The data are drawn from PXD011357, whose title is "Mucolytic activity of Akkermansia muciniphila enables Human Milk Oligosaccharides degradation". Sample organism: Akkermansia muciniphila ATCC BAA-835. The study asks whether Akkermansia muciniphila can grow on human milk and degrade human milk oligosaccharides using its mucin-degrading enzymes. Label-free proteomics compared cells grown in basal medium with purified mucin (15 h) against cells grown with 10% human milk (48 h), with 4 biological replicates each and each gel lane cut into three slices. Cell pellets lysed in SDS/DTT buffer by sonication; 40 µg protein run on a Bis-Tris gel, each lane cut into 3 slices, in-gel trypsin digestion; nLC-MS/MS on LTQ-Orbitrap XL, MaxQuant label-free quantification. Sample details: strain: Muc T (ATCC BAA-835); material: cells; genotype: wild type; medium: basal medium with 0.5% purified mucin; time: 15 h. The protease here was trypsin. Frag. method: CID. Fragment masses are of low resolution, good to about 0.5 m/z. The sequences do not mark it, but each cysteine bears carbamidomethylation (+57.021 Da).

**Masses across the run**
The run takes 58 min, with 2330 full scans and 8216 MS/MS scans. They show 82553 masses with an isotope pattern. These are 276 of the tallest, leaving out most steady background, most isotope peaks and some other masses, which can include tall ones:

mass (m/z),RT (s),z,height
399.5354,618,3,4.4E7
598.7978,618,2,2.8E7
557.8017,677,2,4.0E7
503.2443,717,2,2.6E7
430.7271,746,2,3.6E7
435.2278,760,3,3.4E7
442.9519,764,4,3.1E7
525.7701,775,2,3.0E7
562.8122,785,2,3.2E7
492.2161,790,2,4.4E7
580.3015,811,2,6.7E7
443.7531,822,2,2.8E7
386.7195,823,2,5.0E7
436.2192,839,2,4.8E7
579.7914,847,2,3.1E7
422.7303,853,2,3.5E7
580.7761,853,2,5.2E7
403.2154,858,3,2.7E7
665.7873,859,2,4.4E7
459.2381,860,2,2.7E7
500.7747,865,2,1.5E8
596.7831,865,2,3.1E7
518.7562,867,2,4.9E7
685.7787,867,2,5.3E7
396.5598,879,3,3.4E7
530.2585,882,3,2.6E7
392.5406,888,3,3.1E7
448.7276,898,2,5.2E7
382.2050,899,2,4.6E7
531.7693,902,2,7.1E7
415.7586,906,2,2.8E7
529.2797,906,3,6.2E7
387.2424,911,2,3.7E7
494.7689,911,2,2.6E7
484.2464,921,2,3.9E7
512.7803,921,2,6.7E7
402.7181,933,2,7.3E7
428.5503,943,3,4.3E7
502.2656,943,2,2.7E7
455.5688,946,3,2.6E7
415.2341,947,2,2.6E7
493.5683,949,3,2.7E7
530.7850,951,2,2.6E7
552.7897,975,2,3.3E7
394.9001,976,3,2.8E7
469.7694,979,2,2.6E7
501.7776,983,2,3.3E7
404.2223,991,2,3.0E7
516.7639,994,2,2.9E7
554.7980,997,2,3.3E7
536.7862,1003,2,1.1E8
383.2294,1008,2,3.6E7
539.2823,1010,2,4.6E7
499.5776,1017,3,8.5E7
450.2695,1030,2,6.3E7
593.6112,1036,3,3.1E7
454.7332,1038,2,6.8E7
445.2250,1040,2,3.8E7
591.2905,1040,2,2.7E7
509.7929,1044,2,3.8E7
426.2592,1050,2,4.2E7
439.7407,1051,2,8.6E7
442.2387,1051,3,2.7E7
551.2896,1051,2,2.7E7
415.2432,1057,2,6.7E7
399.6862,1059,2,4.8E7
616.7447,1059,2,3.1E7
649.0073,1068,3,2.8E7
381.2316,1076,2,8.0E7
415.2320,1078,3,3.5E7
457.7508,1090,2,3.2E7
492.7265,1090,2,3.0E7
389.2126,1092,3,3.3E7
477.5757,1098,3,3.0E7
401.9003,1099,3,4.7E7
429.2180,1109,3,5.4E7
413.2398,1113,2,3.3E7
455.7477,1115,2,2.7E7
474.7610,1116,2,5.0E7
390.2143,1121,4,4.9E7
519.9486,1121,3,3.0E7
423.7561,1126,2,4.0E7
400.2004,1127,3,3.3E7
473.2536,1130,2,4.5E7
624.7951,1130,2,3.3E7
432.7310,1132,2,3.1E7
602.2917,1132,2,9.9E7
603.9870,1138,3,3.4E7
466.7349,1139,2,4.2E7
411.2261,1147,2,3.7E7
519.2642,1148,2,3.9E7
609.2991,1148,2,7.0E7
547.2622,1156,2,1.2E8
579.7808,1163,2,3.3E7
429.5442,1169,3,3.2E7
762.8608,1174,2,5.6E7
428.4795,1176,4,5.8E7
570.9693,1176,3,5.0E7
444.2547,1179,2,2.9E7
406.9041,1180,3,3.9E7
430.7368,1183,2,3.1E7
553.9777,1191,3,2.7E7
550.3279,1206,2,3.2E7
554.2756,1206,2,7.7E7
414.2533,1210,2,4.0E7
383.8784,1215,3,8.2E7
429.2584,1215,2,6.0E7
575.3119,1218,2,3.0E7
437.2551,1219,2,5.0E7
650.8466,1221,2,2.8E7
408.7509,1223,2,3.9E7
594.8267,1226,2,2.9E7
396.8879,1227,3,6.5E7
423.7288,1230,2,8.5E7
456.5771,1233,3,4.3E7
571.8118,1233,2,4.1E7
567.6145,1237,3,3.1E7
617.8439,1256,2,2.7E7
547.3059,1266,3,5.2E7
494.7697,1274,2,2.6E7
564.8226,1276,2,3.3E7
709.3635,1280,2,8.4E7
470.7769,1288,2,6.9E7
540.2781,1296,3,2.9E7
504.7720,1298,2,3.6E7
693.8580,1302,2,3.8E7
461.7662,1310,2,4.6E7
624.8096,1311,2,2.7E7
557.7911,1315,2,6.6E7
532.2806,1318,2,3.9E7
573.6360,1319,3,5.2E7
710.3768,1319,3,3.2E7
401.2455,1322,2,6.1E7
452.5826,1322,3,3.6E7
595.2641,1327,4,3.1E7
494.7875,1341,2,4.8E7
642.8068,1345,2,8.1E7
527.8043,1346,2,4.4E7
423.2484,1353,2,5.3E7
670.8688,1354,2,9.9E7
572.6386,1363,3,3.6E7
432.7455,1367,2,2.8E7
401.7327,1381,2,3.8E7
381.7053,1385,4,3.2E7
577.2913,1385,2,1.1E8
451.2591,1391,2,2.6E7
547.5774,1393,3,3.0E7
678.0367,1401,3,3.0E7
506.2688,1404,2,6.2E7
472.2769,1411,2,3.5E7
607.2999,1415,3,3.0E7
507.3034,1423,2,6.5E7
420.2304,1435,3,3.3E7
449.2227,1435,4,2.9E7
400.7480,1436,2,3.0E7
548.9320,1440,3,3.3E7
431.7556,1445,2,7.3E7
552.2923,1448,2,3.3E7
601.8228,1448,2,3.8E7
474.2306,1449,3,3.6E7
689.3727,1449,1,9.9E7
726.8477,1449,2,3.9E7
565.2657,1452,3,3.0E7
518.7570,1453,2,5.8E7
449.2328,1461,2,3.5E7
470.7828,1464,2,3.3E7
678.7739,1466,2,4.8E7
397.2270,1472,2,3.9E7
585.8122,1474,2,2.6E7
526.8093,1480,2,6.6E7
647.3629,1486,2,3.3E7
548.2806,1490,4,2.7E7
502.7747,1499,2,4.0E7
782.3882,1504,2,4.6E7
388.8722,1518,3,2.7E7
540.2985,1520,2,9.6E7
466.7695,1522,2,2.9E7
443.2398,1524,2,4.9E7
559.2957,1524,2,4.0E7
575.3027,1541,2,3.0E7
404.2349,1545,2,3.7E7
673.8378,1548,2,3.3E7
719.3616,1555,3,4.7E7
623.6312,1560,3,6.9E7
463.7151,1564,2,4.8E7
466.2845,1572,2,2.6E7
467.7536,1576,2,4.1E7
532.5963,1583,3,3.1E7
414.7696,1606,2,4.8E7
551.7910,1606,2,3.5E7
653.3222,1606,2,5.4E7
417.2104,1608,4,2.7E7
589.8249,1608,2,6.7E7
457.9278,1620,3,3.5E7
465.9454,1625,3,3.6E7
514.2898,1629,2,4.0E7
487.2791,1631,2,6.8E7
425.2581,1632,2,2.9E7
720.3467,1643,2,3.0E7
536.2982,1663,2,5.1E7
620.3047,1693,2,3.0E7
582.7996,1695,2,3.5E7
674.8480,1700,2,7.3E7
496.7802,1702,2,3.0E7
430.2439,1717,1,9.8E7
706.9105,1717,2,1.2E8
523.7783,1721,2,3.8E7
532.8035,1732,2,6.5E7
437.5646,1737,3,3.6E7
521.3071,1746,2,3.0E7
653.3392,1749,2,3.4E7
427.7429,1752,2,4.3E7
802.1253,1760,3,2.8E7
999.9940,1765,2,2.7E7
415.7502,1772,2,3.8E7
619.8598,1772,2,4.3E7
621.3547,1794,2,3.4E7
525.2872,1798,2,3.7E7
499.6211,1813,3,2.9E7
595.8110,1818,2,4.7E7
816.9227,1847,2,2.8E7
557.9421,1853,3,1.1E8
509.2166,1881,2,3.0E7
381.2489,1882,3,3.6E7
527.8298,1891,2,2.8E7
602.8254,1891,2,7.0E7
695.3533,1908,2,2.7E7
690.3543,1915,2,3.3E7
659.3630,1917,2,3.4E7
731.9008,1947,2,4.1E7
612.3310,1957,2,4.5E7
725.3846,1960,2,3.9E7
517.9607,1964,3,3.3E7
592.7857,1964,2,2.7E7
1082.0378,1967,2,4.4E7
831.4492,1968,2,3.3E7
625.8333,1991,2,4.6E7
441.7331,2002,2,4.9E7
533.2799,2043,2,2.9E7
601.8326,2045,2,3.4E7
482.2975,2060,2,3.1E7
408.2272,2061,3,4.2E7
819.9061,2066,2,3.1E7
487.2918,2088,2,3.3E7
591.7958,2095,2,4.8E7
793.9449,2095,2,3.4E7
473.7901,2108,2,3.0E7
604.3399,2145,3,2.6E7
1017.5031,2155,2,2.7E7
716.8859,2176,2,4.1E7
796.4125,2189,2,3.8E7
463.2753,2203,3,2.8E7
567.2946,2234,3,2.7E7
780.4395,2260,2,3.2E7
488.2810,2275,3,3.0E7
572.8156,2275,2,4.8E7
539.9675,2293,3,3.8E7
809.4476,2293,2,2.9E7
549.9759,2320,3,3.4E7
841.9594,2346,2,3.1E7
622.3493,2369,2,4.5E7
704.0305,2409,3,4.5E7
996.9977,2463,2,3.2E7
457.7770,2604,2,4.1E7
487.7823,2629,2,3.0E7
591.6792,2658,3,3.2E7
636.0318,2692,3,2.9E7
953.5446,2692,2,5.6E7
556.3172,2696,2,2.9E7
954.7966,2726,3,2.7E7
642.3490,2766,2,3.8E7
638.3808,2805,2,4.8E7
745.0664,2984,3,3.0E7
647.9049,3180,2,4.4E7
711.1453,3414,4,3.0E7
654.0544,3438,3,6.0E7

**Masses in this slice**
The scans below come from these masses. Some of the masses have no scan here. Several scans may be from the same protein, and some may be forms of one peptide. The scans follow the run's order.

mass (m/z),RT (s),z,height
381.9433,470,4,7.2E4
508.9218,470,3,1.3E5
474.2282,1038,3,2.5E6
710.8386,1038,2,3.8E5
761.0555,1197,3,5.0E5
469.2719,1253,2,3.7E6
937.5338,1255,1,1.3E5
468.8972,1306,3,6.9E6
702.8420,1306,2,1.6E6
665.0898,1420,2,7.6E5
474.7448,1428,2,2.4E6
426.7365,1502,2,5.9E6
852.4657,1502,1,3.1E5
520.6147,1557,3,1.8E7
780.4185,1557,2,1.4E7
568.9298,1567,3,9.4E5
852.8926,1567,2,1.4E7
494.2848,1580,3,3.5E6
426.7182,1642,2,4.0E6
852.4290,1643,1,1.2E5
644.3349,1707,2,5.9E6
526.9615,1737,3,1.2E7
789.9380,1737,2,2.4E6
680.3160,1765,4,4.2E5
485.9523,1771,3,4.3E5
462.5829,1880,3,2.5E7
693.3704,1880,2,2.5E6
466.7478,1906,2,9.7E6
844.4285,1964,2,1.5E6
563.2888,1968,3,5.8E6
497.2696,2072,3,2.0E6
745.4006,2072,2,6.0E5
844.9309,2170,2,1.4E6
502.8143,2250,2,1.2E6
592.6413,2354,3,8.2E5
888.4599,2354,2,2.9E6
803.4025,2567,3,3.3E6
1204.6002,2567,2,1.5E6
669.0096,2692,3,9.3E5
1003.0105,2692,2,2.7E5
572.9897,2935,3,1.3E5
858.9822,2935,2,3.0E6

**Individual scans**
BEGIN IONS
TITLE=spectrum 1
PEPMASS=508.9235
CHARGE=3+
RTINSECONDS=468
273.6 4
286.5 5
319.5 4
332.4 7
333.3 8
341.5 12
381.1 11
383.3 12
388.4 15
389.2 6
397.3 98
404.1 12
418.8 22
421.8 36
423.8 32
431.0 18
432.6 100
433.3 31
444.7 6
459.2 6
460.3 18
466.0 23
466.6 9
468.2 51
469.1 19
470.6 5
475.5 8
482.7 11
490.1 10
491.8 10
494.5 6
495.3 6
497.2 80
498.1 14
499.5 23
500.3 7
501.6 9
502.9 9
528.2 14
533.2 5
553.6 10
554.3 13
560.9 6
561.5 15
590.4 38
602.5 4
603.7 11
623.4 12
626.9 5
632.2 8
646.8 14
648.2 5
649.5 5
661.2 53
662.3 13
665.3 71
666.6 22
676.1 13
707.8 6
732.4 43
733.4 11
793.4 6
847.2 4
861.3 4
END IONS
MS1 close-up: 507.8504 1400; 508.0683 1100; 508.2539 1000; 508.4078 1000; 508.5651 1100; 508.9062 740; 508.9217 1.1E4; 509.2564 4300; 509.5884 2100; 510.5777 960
Top hit: ERLEHQAAGETQR
Posterior probability: 99%
Other possibilities: none
Protein: Lysine--tRNA ligase (lysS, B2UQ97)
What each peak is:
m/z 397.3: b6^2+
m/z 404.1: y3
m/z 423.8: b7-H2O^2+
m/z 431.0: y8^2+
m/z 432.6: b7^2+
m/z 468.2: b8^2+
m/z 497.2: b9^2+
m/z 499.5: y9^2+
m/z 528.2: b4
m/z 533.2: y4
m/z 561.5: b10^2+
m/z 590.4: y5
m/z 648.2: b5-NH3
m/z 661.2: y6
m/z 662.3: y6 M+1
m/z 665.3: b5
m/z 676.1: b12^2+
m/z 732.4: y7
m/z 733.4: y7 M+1
m/z 793.4: b6

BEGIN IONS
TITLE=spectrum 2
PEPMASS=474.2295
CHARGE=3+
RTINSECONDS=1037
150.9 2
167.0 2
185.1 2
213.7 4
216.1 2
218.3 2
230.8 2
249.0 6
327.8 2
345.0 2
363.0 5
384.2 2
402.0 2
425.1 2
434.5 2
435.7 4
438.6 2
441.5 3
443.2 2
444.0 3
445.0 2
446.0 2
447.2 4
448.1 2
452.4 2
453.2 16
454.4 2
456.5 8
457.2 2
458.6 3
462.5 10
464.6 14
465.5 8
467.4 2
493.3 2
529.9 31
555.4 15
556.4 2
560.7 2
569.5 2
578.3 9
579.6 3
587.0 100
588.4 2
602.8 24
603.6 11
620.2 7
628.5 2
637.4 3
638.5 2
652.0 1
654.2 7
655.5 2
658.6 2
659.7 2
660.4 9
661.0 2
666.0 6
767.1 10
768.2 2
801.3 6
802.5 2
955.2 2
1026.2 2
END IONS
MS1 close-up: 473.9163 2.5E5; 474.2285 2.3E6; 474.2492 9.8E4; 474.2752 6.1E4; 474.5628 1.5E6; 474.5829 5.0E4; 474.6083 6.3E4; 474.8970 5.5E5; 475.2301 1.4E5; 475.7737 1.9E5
Top hit: TM[Oxidation]NPCFVTHVAK
Posterior probability: 99%
Other possibilities: none
Protein: Lysine--tRNA ligase (lysS, B2UQ97)
What each peak is:
m/z 249.0: b2
m/z 327.8: y6^2+
m/z 345.0: b3-H2O
m/z 363.0: b3
m/z 529.9: y9^2+
m/z 555.4: y5
m/z 556.4: y5 M+1
m/z 587.0: y10^2+
m/z 620.2: b5
m/z 654.2: y6
m/z 660.4: y11^2+
m/z 767.1: b6
m/z 768.2: b6 M+1
m/z 801.3: y7

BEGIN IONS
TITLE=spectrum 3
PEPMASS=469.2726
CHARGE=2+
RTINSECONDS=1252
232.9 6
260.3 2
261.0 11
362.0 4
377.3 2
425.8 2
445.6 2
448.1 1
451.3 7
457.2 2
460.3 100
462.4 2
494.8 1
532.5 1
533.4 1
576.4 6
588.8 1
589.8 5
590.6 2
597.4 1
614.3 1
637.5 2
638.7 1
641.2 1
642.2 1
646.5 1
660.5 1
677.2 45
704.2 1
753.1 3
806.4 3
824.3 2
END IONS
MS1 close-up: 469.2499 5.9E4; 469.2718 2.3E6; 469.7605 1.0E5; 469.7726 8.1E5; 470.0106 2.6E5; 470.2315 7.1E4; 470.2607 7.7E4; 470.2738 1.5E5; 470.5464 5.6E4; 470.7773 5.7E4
Top hit: IFTTLQSK
Posterior probability: 99%
Other possibilities: none
Protein: Transporter, hydrophobe/amphiphile efflux-1 (HAE1) family (Amuc_2030, B2UP69)
What each peak is:
m/z 232.9: a2
m/z 261.0: b2
m/z 460.3: precursor-H2O^2+
m/z 677.2: y6
m/z 806.4: y7-H2O
m/z 824.3: y7

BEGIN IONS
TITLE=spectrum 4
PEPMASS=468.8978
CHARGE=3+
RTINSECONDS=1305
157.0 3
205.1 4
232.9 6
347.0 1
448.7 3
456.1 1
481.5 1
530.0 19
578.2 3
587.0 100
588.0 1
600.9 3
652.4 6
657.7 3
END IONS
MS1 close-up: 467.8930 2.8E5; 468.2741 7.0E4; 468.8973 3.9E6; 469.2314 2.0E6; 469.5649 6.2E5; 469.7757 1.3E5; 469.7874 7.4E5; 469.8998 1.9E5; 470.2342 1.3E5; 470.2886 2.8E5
Against scan 2, this peptide measures about 16.00 Da lighter. Recurring here: scan 2's y9^2+ and y10^2+. Moved by the same mass, divided by the ion's charge: that scan's b2 to 232.9, y11^2+ to 652.4.
Top hit: TMNPCFVTHVAK
Posterior probability: 90%
Other possibilities: none
Protein: Lysine--tRNA ligase (lysS, B2UQ97)
What each peak is:
m/z 205.1: a2
m/z 232.9: b2
m/z 530.0: y9^2+
m/z 587.0: y10^2+
m/z 652.4: y11^2+

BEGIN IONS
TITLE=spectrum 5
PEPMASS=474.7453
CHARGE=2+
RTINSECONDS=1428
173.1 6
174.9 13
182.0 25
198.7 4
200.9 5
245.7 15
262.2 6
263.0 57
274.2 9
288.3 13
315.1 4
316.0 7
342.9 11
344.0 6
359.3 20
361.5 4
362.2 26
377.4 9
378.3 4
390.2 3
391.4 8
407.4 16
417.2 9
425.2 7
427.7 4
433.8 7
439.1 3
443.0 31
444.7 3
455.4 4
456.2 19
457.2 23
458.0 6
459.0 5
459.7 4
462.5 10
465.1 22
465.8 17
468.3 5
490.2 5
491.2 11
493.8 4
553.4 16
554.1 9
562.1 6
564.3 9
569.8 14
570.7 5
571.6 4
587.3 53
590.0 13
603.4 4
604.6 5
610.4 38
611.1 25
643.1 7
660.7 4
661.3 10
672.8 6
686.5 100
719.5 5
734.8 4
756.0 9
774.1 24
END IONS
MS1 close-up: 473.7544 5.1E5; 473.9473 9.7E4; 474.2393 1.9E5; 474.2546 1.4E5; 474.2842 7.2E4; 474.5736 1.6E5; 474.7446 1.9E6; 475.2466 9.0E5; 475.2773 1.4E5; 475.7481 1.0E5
Top hit: DM[Oxidation]VDLAIR
Posterior probability: 99%
Other possibilities: none
Protein: Argininosuccinate synthase (argG, B2UP27)
What each peak is:
m/z 174.9: y1
m/z 263.0: b2
m/z 288.3: y2
m/z 359.3: y3
m/z 362.2: b3
m/z 417.2: y7^2+
m/z 455.4: y4-NH3
m/z 587.3: y5
m/z 590.0: b5
m/z 661.3: b6
m/z 686.5: y6

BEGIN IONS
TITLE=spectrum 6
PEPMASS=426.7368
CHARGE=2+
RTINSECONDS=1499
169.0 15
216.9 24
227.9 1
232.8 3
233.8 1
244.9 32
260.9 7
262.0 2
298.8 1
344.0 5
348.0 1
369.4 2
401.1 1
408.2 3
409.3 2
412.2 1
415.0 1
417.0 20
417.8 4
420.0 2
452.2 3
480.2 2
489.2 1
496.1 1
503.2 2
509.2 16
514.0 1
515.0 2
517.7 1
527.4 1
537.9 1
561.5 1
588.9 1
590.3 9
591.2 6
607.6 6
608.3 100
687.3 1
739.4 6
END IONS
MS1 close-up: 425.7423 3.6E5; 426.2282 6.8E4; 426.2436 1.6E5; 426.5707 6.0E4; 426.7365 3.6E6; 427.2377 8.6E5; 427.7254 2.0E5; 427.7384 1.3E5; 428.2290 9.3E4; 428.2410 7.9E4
Top hit: LMVGGFTK
Posterior probability: 99%
Other possibilities: none
Protein: Lysine--tRNA ligase (lysS, B2UQ97)
What each peak is:
m/z 452.2: y4
m/z 509.2: y5
m/z 590.3: y6-H2O
m/z 608.3: y6
m/z 739.4: y7

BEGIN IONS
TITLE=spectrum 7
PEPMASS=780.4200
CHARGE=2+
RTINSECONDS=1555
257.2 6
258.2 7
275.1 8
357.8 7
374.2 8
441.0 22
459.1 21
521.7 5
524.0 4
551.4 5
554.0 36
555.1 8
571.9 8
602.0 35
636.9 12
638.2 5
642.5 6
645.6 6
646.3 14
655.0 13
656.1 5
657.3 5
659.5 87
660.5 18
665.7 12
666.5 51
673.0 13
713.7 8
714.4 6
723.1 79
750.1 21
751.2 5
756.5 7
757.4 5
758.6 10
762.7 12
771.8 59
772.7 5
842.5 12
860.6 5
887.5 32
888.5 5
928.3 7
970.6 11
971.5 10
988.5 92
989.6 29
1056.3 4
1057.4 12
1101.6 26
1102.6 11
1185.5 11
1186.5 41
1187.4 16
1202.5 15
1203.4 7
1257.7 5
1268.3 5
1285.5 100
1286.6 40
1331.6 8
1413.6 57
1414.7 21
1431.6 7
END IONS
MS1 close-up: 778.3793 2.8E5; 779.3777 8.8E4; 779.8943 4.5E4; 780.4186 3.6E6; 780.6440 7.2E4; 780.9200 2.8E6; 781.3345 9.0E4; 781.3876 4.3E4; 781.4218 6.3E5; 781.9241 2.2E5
Top hit: DIETITIDREVQK
Posterior probability: 99%
Other possibilities: none
Protein: Argininosuccinate synthase (argG, B2UP27)
What each peak is:
m/z 257.2: y2-H2O
m/z 258.2: y2-NH3
m/z 275.1: y2
m/z 374.2: y3
m/z 441.0: b4-H2O
m/z 459.1: b4
m/z 551.4: y9^2+
m/z 602.0: y10^2+
m/z 657.3: y11-H2O^2+
m/z 659.5: y5
m/z 660.5: y5 M+1
m/z 666.5: y11^2+
m/z 673.0: b6
m/z 723.1: y12^2+
m/z 756.5: y6-H2O
m/z 771.8: precursor-H2O^2+
m/z 887.5: y7
m/z 888.5: y7 M+1
m/z 988.5: y8
m/z 989.6: y8 M+1
m/z 1057.4: b9
m/z 1101.6: y9
m/z 1102.6: y9 M+1
m/z 1185.5: y10-NH3
m/z 1186.5: b10
m/z 1187.4: b10 M+1
m/z 1202.5: y10
m/z 1203.4: y10 M+1
m/z 1257.7: a11
m/z 1285.5: b11
m/z 1286.6: b11 M+1
m/z 1331.6: y11
m/z 1413.6: b12
m/z 1414.7: b12 M+1

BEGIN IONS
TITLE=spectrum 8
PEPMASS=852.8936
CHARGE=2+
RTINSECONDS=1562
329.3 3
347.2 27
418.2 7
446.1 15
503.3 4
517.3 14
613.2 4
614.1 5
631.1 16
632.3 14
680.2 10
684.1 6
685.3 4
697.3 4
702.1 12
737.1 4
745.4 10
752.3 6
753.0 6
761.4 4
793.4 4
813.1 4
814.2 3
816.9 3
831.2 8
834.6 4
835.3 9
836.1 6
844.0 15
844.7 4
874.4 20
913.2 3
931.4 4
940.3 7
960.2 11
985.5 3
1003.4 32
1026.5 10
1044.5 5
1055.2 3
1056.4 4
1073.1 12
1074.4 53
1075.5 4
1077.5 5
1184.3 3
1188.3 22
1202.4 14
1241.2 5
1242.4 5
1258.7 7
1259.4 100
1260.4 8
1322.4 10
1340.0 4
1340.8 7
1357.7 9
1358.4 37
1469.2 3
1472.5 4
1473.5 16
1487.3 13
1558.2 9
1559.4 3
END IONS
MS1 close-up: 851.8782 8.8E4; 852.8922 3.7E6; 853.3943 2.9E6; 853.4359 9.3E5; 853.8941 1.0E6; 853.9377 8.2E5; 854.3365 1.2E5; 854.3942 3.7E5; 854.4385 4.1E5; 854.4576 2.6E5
Top hit: CADVGQAEELDGLEAK
Posterior probability: 99%
Other possibilities: none
Protein: Argininosuccinate synthase (argG, B2UP27)
What each peak is:
m/z 347.2: y3 or b3
m/z 418.2: a4
m/z 446.1: b4
m/z 517.3: y5
m/z 613.2: b6-H2O
m/z 631.1: b6
m/z 680.2: y13^2+
m/z 684.1: b7-H2O
m/z 702.1: b7
m/z 737.1: y14^2+
m/z 745.4: y7
m/z 813.1: b8-H2O
m/z 831.2: b8
m/z 844.0: precursor-H2O^2+
m/z 874.4: y8
m/z 960.2: b9
m/z 1003.4: y9
m/z 1055.2: b10-H2O
m/z 1073.1: b10
m/z 1074.4: y10
m/z 1075.5: y10 M+1
m/z 1188.3: b11
m/z 1202.4: y11
m/z 1259.4: y12
m/z 1260.4: y12 M+1
m/z 1358.4: y13 or b13
m/z 1473.5: y14
m/z 1487.3: b14

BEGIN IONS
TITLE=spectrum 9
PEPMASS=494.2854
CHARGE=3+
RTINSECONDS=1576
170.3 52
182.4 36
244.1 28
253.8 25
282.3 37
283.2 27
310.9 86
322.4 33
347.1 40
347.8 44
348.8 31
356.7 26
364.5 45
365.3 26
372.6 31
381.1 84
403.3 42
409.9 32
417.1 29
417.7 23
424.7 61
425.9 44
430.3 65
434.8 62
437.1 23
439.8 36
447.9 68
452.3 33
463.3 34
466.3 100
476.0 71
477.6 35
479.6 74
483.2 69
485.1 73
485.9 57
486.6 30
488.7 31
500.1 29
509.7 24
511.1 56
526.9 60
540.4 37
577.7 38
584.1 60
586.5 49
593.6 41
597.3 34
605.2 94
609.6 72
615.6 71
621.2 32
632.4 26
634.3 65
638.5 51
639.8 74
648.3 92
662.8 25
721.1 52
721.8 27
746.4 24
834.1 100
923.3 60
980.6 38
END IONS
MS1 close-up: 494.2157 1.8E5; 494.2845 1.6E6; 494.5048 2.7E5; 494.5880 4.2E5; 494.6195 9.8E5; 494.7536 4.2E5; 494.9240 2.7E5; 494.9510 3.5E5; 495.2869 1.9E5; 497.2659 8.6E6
Top hit: none found

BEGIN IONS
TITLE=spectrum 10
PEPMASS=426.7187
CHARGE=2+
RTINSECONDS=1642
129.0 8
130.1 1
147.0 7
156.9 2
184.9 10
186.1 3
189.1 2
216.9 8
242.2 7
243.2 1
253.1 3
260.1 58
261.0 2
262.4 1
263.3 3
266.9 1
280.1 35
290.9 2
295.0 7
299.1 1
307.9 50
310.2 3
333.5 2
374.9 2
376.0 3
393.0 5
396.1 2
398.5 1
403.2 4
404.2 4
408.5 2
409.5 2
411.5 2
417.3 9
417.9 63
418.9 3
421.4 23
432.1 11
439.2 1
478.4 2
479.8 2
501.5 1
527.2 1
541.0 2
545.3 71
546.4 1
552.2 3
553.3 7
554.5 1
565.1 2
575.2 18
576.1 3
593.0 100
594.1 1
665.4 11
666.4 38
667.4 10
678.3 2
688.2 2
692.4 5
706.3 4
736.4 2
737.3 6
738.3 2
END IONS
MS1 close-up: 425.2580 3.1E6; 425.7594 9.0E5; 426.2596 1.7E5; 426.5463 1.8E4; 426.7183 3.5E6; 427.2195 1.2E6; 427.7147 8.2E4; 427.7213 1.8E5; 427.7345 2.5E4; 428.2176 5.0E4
Top hit: CFIGDLK
Posterior probability: 99%
Other possibilities: none
Protein: Argininosuccinate synthase (argG, B2UP27)
What each peak is:
m/z 129.0: y1-H2O
m/z 147.0: y1
m/z 242.2: y2-H2O
m/z 260.1: y2
m/z 280.1: a2
m/z 307.9: b2
m/z 403.2: b3-H2O
m/z 417.9: precursor-H2O^2+
m/z 421.4: b3
m/z 432.1: y4
m/z 545.3: y5
m/z 546.4: y5 M+1
m/z 575.2: b5-H2O
m/z 576.1: b5-H2O M+1
m/z 593.0: b5
m/z 594.1: b5 M+1
m/z 688.2: b6-H2O
m/z 692.4: y6
m/z 706.3: b6

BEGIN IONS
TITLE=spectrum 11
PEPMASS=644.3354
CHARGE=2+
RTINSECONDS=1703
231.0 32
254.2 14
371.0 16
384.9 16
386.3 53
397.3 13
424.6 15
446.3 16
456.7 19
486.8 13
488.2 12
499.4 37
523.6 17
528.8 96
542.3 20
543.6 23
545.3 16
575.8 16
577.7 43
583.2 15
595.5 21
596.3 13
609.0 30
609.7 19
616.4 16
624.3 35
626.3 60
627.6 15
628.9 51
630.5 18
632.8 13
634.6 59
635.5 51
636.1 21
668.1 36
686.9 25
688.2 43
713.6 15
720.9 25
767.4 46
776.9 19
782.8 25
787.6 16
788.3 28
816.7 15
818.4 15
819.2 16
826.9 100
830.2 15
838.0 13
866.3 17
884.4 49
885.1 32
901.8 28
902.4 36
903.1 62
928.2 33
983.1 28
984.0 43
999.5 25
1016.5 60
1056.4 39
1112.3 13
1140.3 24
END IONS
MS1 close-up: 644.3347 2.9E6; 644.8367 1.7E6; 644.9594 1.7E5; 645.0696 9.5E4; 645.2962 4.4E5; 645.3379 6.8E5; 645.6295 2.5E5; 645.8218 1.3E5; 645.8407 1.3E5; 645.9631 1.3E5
Top hit: ASILCDEIPAAK
Posterior probability: 99%
Other possibilities: none
Protein: Transporter, hydrophobe/amphiphile efflux-1 (HAE1) family (Amuc_2030, B2UP69)
What each peak is:
m/z 254.2: b3-H2O
m/z 386.3: y4
m/z 499.4: y5
m/z 545.3: b5
m/z 609.0: y11^2+
m/z 902.4: b8
m/z 999.5: b9
m/z 1016.5: y9

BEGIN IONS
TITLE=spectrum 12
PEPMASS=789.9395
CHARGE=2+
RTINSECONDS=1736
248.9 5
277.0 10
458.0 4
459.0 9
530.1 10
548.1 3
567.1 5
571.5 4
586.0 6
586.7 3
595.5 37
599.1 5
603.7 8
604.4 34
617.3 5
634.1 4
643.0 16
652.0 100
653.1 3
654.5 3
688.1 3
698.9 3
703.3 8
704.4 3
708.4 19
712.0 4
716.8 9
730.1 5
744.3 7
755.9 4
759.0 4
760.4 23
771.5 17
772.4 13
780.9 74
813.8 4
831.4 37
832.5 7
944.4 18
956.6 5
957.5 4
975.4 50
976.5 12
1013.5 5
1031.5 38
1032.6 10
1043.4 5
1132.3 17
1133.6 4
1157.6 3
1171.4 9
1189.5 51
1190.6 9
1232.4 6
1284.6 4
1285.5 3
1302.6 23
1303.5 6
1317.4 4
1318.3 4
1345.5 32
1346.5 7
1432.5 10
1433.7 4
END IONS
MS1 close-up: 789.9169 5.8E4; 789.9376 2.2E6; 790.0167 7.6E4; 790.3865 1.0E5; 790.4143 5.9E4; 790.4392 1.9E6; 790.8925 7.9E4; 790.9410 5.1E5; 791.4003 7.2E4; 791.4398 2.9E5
Top hit: YLLGTSIARPCISK
Posterior probability: 99%
Other possibilities: none
Protein: Argininosuccinate synthase (argG, B2UP27)
What each peak is:
m/z 248.9: a2
m/z 277.0: b2
m/z 530.1: b5-H2O
m/z 548.1: b5
m/z 595.5: y11^2+
m/z 604.4: y5
m/z 617.3: b6-H2O
m/z 643.0: y12-H2O^2+
m/z 652.0: y12^2+
m/z 708.4: y13^2+
m/z 716.8: b13^2+
m/z 760.4: y6
m/z 780.9: precursor-H2O^2+
m/z 831.4: y7
m/z 832.5: y7 M+1
m/z 944.4: y8
m/z 975.4: b9
m/z 976.5: b9 M+1
m/z 1013.5: y9-H2O
m/z 1031.5: y9
m/z 1032.6: y9 M+1
m/z 1132.3: y10
m/z 1171.4: y11-H2O
m/z 1189.5: y11
m/z 1190.6: y11 M+1
m/z 1232.4: b11
m/z 1284.6: y12-H2O
m/z 1302.6: y12
m/z 1303.5: y12 M+1
m/z 1345.5: b12
m/z 1346.5: b12 M+1
m/z 1432.5: b13
m/z 1433.7: b13 M+1

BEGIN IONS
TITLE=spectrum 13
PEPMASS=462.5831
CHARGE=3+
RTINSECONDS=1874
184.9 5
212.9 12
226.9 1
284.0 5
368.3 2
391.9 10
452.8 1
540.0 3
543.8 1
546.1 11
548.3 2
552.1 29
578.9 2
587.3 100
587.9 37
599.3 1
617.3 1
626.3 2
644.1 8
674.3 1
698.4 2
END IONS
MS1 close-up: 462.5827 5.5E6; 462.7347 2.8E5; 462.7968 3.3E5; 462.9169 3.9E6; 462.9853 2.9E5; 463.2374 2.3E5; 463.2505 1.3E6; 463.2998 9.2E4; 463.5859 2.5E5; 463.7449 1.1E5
Top hit: VIAPWRDPEFR
Posterior probability: 90%
Other possibilities: none
Protein: Argininosuccinate synthase (argG, B2UP27)
What each peak is:
m/z 184.9: a2
m/z 212.9: b2
m/z 391.9: y9^3+
m/z 552.1: y8^2+
m/z 587.3: y9^2+
m/z 644.1: y10^2+

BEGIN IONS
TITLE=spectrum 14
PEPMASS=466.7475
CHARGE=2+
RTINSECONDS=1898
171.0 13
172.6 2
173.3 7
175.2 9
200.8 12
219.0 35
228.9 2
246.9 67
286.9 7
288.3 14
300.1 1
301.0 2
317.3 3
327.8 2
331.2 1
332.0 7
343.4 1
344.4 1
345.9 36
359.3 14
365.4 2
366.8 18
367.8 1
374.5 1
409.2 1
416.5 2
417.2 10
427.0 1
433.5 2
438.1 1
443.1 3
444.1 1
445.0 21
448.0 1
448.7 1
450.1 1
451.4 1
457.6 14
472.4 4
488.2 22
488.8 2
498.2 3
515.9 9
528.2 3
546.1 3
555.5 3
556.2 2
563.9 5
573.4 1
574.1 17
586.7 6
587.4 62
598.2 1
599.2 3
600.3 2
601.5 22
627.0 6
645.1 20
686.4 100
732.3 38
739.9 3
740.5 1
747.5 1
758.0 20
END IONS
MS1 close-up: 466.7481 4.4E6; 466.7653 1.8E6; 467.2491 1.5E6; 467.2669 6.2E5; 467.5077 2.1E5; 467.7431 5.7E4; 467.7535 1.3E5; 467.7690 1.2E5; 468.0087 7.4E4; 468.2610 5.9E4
Against scan 5, the neutral mass is about 16.00 Da lighter. Recurring here: that scan's y1, y2, y3, y5 and y6. Moved by the same mass: that scan's b2 to 246.9, b3 to 345.9, b5 to 574.1, b6 to 645.1.
Top hit: DMVDLAIR
Posterior probability: 99%
Other possibilities: none
Protein: Argininosuccinate synthase (argG, B2UP27)
What each peak is:
m/z 175.2: y1
m/z 219.0: a2
m/z 246.9: b2
m/z 288.3: y2
m/z 345.9: b3
m/z 359.3: y3
m/z 443.1: b4-H2O
m/z 457.6: precursor-H2O^2+
m/z 472.4: y4
m/z 546.1: a5
m/z 556.2: b5-H2O
m/z 574.1: b5
m/z 587.4: y5
m/z 645.1: b6
m/z 686.4: y6

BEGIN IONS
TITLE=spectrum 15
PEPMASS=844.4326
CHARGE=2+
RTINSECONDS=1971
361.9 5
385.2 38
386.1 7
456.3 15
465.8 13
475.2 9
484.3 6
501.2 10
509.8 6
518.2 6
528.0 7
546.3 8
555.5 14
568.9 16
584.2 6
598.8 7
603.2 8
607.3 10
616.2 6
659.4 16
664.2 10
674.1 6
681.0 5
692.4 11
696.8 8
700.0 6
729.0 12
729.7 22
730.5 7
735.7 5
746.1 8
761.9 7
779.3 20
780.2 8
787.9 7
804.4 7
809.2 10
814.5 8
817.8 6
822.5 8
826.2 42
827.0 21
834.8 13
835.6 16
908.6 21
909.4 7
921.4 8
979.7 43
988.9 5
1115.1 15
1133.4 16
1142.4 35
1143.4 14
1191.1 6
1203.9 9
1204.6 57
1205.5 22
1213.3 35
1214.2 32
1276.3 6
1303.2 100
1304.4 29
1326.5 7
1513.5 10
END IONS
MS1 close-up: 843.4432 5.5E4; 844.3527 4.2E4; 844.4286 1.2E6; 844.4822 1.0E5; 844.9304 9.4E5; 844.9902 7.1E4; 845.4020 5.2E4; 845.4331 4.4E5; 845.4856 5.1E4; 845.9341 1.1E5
Top hit: TEMIAYAESHGIPIR
Posterior probability: 99%
Other possibilities: none
Protein: Argininosuccinate synthase (argG, B2UP27)
What each peak is:
m/z 361.9: b3
m/z 385.2: y3
m/z 386.1: y3 M+1
m/z 475.2: b4
m/z 518.2: a5
m/z 528.0: b5-H2O
m/z 546.3: b5
m/z 555.5: y5
m/z 607.3: y11^2+
m/z 664.2: y12^2+
m/z 692.4: y6
m/z 729.7: y13^2+
m/z 779.3: y7
m/z 835.6: precursor-H2O^2+
m/z 908.6: y8
m/z 909.4: b8
m/z 979.7: y9
m/z 1133.4: b10
m/z 1142.4: y10
m/z 1143.4: y10 M+1
m/z 1213.3: y11
m/z 1214.2: y11 M+1
m/z 1303.2: b12
m/z 1304.4: b12 M+1
m/z 1326.5: y12
m/z 1513.5: b14

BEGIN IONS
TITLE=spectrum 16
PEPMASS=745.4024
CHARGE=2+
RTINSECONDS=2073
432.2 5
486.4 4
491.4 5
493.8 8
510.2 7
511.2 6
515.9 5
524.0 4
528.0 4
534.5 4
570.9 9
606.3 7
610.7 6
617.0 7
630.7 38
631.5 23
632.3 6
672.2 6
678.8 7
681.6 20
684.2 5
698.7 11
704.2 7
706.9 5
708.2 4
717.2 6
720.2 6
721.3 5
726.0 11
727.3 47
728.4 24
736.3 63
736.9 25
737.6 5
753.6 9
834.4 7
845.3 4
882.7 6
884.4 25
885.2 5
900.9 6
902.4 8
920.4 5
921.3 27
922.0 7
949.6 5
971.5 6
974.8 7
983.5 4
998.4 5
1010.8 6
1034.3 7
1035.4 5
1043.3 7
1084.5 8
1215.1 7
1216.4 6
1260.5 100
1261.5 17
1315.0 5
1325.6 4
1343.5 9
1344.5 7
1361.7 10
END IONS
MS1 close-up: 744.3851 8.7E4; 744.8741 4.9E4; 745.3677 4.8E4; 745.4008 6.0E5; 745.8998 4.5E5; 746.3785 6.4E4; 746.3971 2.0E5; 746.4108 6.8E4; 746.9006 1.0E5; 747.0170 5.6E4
Top hit: KTPELSLDSIMQK
Posterior probability: 99%
Other possibilities: none
Protein: Transporter, hydrophobe/amphiphile efflux-1 (HAE1) family (Amuc_2030, B2UP69)
What each peak is:
m/z 606.3: y5
m/z 630.7: y11^2+
m/z 681.6: y12^2+
m/z 704.2: y6-NH3
m/z 736.3: precursor-H2O^2+
m/z 834.4: y7
m/z 884.4: b8
m/z 885.2: b8 M+1
m/z 921.3: y8
m/z 971.5: b9
m/z 1034.3: y9
m/z 1035.4: y9 M+1
m/z 1084.5: b10
m/z 1260.5: y11
m/z 1261.5: y11 M+1
m/z 1325.6: b12-H2O
m/z 1343.5: b12
m/z 1361.7: y12

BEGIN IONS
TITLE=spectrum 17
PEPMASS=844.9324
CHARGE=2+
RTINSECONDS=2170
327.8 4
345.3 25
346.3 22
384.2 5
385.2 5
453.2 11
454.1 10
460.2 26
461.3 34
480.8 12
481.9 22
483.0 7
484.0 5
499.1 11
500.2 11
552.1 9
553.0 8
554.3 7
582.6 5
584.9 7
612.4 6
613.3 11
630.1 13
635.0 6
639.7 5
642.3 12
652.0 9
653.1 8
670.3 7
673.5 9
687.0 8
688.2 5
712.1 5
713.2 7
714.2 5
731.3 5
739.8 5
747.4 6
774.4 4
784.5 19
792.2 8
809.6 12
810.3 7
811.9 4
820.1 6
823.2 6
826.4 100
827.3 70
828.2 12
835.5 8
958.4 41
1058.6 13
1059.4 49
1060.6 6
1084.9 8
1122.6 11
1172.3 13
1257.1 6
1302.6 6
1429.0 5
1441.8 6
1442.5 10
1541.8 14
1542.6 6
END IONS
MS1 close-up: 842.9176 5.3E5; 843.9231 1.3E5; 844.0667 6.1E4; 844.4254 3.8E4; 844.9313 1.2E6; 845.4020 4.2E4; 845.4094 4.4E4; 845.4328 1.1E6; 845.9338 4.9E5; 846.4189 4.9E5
Top hit: MSALNITPDDVSNAIK
Posterior probability: 90%
Other possibilities: none
Protein: Transporter, hydrophobe/amphiphile efflux-1 (HAE1) family (Amuc_2030, B2UP69)
What each peak is:
m/z 499.1: b5-H2O
m/z 500.2: b5-NH3
m/z 613.3: y6-H2O or b6-NH3
m/z 630.1: b6
m/z 713.2: b7-H2O
m/z 731.3: b7
m/z 810.3: b8-H2O
m/z 958.4: y9
m/z 1059.4: y10
m/z 1172.3: y11

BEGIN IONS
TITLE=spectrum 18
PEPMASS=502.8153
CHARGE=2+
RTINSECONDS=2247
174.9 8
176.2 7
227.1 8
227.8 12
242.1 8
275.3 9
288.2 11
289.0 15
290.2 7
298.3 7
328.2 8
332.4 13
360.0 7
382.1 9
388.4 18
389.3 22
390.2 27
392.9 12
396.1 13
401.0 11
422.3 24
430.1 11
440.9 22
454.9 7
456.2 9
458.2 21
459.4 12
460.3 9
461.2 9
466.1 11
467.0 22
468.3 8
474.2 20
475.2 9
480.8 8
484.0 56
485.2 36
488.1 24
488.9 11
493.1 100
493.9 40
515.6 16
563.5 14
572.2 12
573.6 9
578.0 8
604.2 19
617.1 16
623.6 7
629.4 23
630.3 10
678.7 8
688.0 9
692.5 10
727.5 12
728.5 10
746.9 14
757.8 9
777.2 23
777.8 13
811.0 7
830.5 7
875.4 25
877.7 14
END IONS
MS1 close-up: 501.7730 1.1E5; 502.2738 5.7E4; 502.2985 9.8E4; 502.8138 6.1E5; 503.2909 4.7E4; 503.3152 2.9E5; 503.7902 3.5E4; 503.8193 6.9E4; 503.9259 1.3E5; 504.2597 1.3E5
Top hit: unknown

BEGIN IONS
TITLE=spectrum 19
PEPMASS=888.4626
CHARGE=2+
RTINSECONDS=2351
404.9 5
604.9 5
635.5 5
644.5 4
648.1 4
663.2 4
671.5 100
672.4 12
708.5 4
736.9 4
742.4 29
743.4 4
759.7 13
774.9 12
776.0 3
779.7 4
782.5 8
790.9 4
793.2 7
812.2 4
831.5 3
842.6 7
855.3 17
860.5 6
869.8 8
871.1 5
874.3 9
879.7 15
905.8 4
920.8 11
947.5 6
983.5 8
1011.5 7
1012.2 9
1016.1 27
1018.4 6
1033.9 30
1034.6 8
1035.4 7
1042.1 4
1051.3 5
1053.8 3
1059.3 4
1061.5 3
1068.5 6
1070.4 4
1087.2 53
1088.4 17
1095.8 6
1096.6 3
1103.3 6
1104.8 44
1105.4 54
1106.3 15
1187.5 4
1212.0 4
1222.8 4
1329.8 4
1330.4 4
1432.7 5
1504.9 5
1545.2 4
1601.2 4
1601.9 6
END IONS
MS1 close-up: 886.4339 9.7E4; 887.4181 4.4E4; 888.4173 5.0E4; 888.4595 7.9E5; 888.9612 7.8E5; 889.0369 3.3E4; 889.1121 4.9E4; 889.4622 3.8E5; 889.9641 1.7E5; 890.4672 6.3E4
Top hit: GTVFCDIQLAPGATLGR
Posterior probability: 99%
Other possibilities: none
Protein: Transporter, hydrophobe/amphiphile efflux-1 (HAE1) family (Amuc_2030, B2UP69)
What each peak is:
m/z 671.5: y7
m/z 672.4: y7 M+1
m/z 742.4: y8
m/z 743.4: y8 M+1
m/z 759.7: y14^2+
m/z 793.2: b7
m/z 855.3: y9
m/z 879.7: precursor-H2O^2+
m/z 983.5: y10
m/z 1034.6: b9
m/z 1105.4: b10
m/z 1106.3: b10 M+1
m/z 1330.4: b13
m/z 1601.9: b16

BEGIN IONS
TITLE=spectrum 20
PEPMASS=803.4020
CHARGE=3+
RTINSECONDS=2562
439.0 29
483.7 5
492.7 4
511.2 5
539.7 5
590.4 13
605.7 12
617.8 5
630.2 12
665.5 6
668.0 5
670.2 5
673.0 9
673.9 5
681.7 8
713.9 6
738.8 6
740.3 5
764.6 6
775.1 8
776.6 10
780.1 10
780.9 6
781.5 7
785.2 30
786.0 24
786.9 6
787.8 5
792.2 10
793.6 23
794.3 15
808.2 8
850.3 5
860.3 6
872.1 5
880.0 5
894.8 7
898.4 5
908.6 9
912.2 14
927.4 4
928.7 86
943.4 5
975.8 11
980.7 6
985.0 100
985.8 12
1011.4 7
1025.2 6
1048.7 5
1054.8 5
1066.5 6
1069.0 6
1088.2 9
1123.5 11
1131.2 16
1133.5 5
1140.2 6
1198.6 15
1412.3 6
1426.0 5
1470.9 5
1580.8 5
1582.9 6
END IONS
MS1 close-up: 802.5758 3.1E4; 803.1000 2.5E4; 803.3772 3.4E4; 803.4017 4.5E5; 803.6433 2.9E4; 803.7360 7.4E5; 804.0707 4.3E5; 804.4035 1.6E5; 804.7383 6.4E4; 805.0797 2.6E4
Top hit: LSVSPEDAPDQAEYIQLLYEK
Posterior probability: 45%
Other possibilities: LSVSPEDAPDQAEYIQILYEK, probability 45%
These differ only by I and L, which have the same mass.
Protein: Argininosuccinate synthase (argG, B2UP27)
What each peak is (first sequence):
m/z 439.0: y3
m/z 605.7: b12^2+
m/z 665.5: y5
m/z 670.2: b13^2+
m/z 793.6: y6
m/z 898.4: y15^2+
m/z 928.7: b17^2+
m/z 985.0: b18^2+
m/z 1198.6: y9

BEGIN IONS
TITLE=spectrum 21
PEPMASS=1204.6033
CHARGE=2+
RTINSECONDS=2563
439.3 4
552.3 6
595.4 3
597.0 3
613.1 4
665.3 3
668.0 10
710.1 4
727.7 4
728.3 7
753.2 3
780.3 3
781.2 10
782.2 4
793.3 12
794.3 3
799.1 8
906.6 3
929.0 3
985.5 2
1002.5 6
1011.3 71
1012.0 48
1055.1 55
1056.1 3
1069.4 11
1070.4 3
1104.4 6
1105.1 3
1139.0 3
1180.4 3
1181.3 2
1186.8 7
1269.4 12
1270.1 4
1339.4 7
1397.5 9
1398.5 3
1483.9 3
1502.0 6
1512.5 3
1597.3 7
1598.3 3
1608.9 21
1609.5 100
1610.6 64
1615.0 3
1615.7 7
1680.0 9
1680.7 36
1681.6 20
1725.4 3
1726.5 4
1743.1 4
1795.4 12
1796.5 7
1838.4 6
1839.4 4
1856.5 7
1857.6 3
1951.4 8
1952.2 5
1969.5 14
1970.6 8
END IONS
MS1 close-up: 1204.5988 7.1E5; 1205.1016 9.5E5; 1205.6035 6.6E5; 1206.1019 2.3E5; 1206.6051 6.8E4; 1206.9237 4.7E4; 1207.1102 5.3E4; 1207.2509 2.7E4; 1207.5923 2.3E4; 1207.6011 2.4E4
Top hit: LSVSPEDAPDQAEYIQLLYEK
Posterior probability: 50%
Other possibilities: LSVSPEDAPDQAEYIQILYEK, probability 50%
These differ only by I and L, which have the same mass.
Protein: Argininosuccinate synthase (argG, B2UP27)
What each peak is (first sequence):
m/z 552.3: y4
m/z 613.1: b6
m/z 665.3: y5
m/z 710.1: b7-H2O
m/z 728.3: b7
m/z 781.2: b8-H2O
m/z 782.2: b8-H2O M+1
m/z 793.3: y6
m/z 794.3: y6 M+1
m/z 799.1: b8
m/z 1011.3: b10
m/z 1012.0: y17^2+
m/z 1055.1: y18^2+
m/z 1069.4: y8
m/z 1070.4: y8 M+1
m/z 1104.4: y19^2+
m/z 1180.4: y9-H2O
m/z 1269.4: y10
m/z 1339.4: b13
m/z 1397.5: y11
m/z 1398.5: y11 M+1
m/z 1512.5: y12
m/z 1609.5: y13
m/z 1610.6: y13 M+1
m/z 1615.7: b15
m/z 1680.7: y14
m/z 1681.6: y14 M+1
m/z 1726.5: b16-NH3
m/z 1795.4: y15
m/z 1796.5: y15 M+1
m/z 1969.5: b18
m/z 1970.6: b18 M+1

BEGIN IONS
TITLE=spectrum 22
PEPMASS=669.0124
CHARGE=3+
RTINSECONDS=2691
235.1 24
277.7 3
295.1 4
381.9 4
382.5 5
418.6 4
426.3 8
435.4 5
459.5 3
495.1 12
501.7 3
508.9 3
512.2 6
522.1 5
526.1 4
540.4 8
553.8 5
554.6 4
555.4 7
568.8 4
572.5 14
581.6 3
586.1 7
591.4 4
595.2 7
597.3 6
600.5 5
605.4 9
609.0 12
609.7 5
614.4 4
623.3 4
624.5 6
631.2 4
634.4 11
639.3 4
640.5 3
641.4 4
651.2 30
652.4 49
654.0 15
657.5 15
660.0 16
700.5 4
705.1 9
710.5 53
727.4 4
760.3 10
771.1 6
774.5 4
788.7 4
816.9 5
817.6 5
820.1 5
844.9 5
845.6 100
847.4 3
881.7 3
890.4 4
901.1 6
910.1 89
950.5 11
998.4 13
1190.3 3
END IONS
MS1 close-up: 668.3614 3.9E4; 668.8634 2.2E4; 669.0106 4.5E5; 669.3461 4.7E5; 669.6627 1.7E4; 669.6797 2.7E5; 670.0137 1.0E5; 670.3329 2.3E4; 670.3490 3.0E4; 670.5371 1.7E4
Top hit: DAEGNVLYTIDLSRPWR
Posterior probability: 99%
Other possibilities: none
Protein: Lysine--tRNA ligase (lysS, B2UQ97)
What each peak is:
m/z 522.1: y8^2+
m/z 572.5: y9^2+
m/z 597.3: y4-NH3
m/z 614.4: y4
m/z 652.4: b12^2+
m/z 654.0: y10^2+
m/z 710.5: y11^2+
m/z 760.3: y12^2+
m/z 774.5: b14^2+
m/z 816.9: y13^2+
m/z 845.6: y14^2+
m/z 910.1: y15^2+

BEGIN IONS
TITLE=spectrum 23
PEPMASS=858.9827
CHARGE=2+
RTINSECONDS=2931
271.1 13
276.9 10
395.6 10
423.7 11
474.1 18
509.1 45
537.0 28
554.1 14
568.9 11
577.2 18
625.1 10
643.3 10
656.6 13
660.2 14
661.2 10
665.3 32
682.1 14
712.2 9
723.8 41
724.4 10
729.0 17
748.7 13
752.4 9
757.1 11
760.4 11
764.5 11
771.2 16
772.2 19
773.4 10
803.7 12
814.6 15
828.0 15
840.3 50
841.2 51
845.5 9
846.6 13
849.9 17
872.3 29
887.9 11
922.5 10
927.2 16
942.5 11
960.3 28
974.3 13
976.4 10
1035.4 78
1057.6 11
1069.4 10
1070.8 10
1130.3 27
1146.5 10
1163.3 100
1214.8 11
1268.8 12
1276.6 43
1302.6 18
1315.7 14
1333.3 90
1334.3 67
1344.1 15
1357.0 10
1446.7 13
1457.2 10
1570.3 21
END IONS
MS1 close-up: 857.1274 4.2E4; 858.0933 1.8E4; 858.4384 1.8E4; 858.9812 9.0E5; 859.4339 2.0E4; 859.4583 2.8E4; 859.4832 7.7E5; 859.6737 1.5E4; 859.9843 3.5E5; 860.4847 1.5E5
Top hit: GNVIGIQYDGLDVLLK
Posterior probability: 99%
Other possibilities: none
Protein: Argininosuccinate synthase (argG, B2UP27)
What each peak is:
m/z 271.1: b3
m/z 509.1: y9-H2O^2+
m/z 554.1: b6
m/z 665.3: b7-NH3
m/z 723.8: y13^2+
m/z 849.9: precursor-H2O^2+
m/z 872.3: y8
m/z 960.3: b9
m/z 1035.4: y9
m/z 1130.3: b11
m/z 1146.5: y10-NH3
m/z 1163.3: y10
m/z 1276.6: y11
m/z 1446.7: y13

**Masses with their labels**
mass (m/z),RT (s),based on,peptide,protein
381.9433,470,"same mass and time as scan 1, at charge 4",ERLEHQAAGETQR,lysS
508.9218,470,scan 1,ERLEHQAAGETQR,lysS
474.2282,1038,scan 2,TM[Oxidation]NPCFVTHVAK,lysS
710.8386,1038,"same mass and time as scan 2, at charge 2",TM[Oxidation]NPCFVTHVAK,lysS
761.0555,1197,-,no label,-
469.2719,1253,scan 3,IFTTLQSK,"Transporter, hydrophobe/amphiphile efflux-1 (HAE1) family (B2UP69)"
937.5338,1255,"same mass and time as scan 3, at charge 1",IFTTLQSK,"Transporter, hydrophobe/amphiphile efflux-1 (HAE1) family (B2UP69)"
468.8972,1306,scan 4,TMNPCFVTHVAK,lysS
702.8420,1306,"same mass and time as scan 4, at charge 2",TMNPCFVTHVAK,lysS
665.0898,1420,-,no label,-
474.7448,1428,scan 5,DM[Oxidation]VDLAIR,argG
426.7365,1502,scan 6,LMVGGFTK,lysS
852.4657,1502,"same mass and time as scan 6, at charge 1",LMVGGFTK,lysS
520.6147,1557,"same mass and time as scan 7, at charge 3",DIETITIDREVQK,argG
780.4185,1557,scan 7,DIETITIDREVQK,argG
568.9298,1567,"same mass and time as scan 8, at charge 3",CADVGQAEELDGLEAK,argG
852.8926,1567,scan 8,CADVGQAEELDGLEAK,argG
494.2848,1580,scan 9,no label,-
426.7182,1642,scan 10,CFIGDLK,argG
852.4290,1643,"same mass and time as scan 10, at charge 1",CFIGDLK,argG
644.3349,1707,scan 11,ASILCDEIPAAK,"Transporter, hydrophobe/amphiphile efflux-1 (HAE1) family (B2UP69)"
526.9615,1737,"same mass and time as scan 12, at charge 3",YLLGTSIARPCISK,argG
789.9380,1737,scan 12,YLLGTSIARPCISK,argG
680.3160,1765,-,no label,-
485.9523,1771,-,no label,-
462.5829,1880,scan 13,VIAPWRDPEFR,argG
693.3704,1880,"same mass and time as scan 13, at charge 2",VIAPWRDPEFR,argG
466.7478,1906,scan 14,DMVDLAIR,argG
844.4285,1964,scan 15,TEMIAYAESHGIPIR,argG
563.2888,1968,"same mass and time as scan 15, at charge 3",TEMIAYAESHGIPIR,argG
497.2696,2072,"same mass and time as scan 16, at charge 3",KTPELSLDSIMQK,"Transporter, hydrophobe/amphiphile efflux-1 (HAE1) family (B2UP69)"
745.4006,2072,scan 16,KTPELSLDSIMQK,"Transporter, hydrophobe/amphiphile efflux-1 (HAE1) family (B2UP69)"
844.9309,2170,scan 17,MSALNITPDDVSNAIK,"Transporter, hydrophobe/amphiphile efflux-1 (HAE1) family (B2UP69)"
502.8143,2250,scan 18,no label,-
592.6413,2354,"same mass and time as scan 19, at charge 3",GTVFCDIQLAPGATLGR,"Transporter, hydrophobe/amphiphile efflux-1 (HAE1) family (B2UP69)"
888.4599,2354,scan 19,GTVFCDIQLAPGATLGR,"Transporter, hydrophobe/amphiphile efflux-1 (HAE1) family (B2UP69)"
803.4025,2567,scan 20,LSVSPEDAPDQAEYIQLLYEK (I or L uncertain),argG
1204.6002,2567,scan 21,LSVSPEDAPDQAEYIQLLYEK (I or L uncertain),argG
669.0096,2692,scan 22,DAEGNVLYTIDLSRPWR,lysS
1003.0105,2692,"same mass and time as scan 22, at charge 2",DAEGNVLYTIDLSRPWR,lysS
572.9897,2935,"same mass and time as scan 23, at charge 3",GNVIGIQYDGLDVLLK,argG
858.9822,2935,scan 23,GNVIGIQYDGLDVLLK,argG

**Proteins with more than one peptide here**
- Scans 1, 2, 4, 6 and 22: 4 peptides of Lysine--tRNA ligase (lysS, B2UQ97). These scans cover residues 236-243, 304-320, 377-388 and 431-443 of its 493 residues.
- Scans 3, 11, 16, 17 and 19: 5 peptides of Transporter, hydrophobe/amphiphile efflux-1 (HAE1) family (Amuc_2030, B2UP69). These scans cover residues 193-208, 565-581, 632-656 and 739-746 of its 1035 residues.
- Scans 5, 7, 8, 10, 12, 13, 14, 15, 20, 21 and 23: 9 peptides of Argininosuccinate synthase (argG, B2UP27). These scans cover residues 32-47, 56-62, 84-105, 138-148, 155-169, 210-246 and 313-325 of its 430 residues.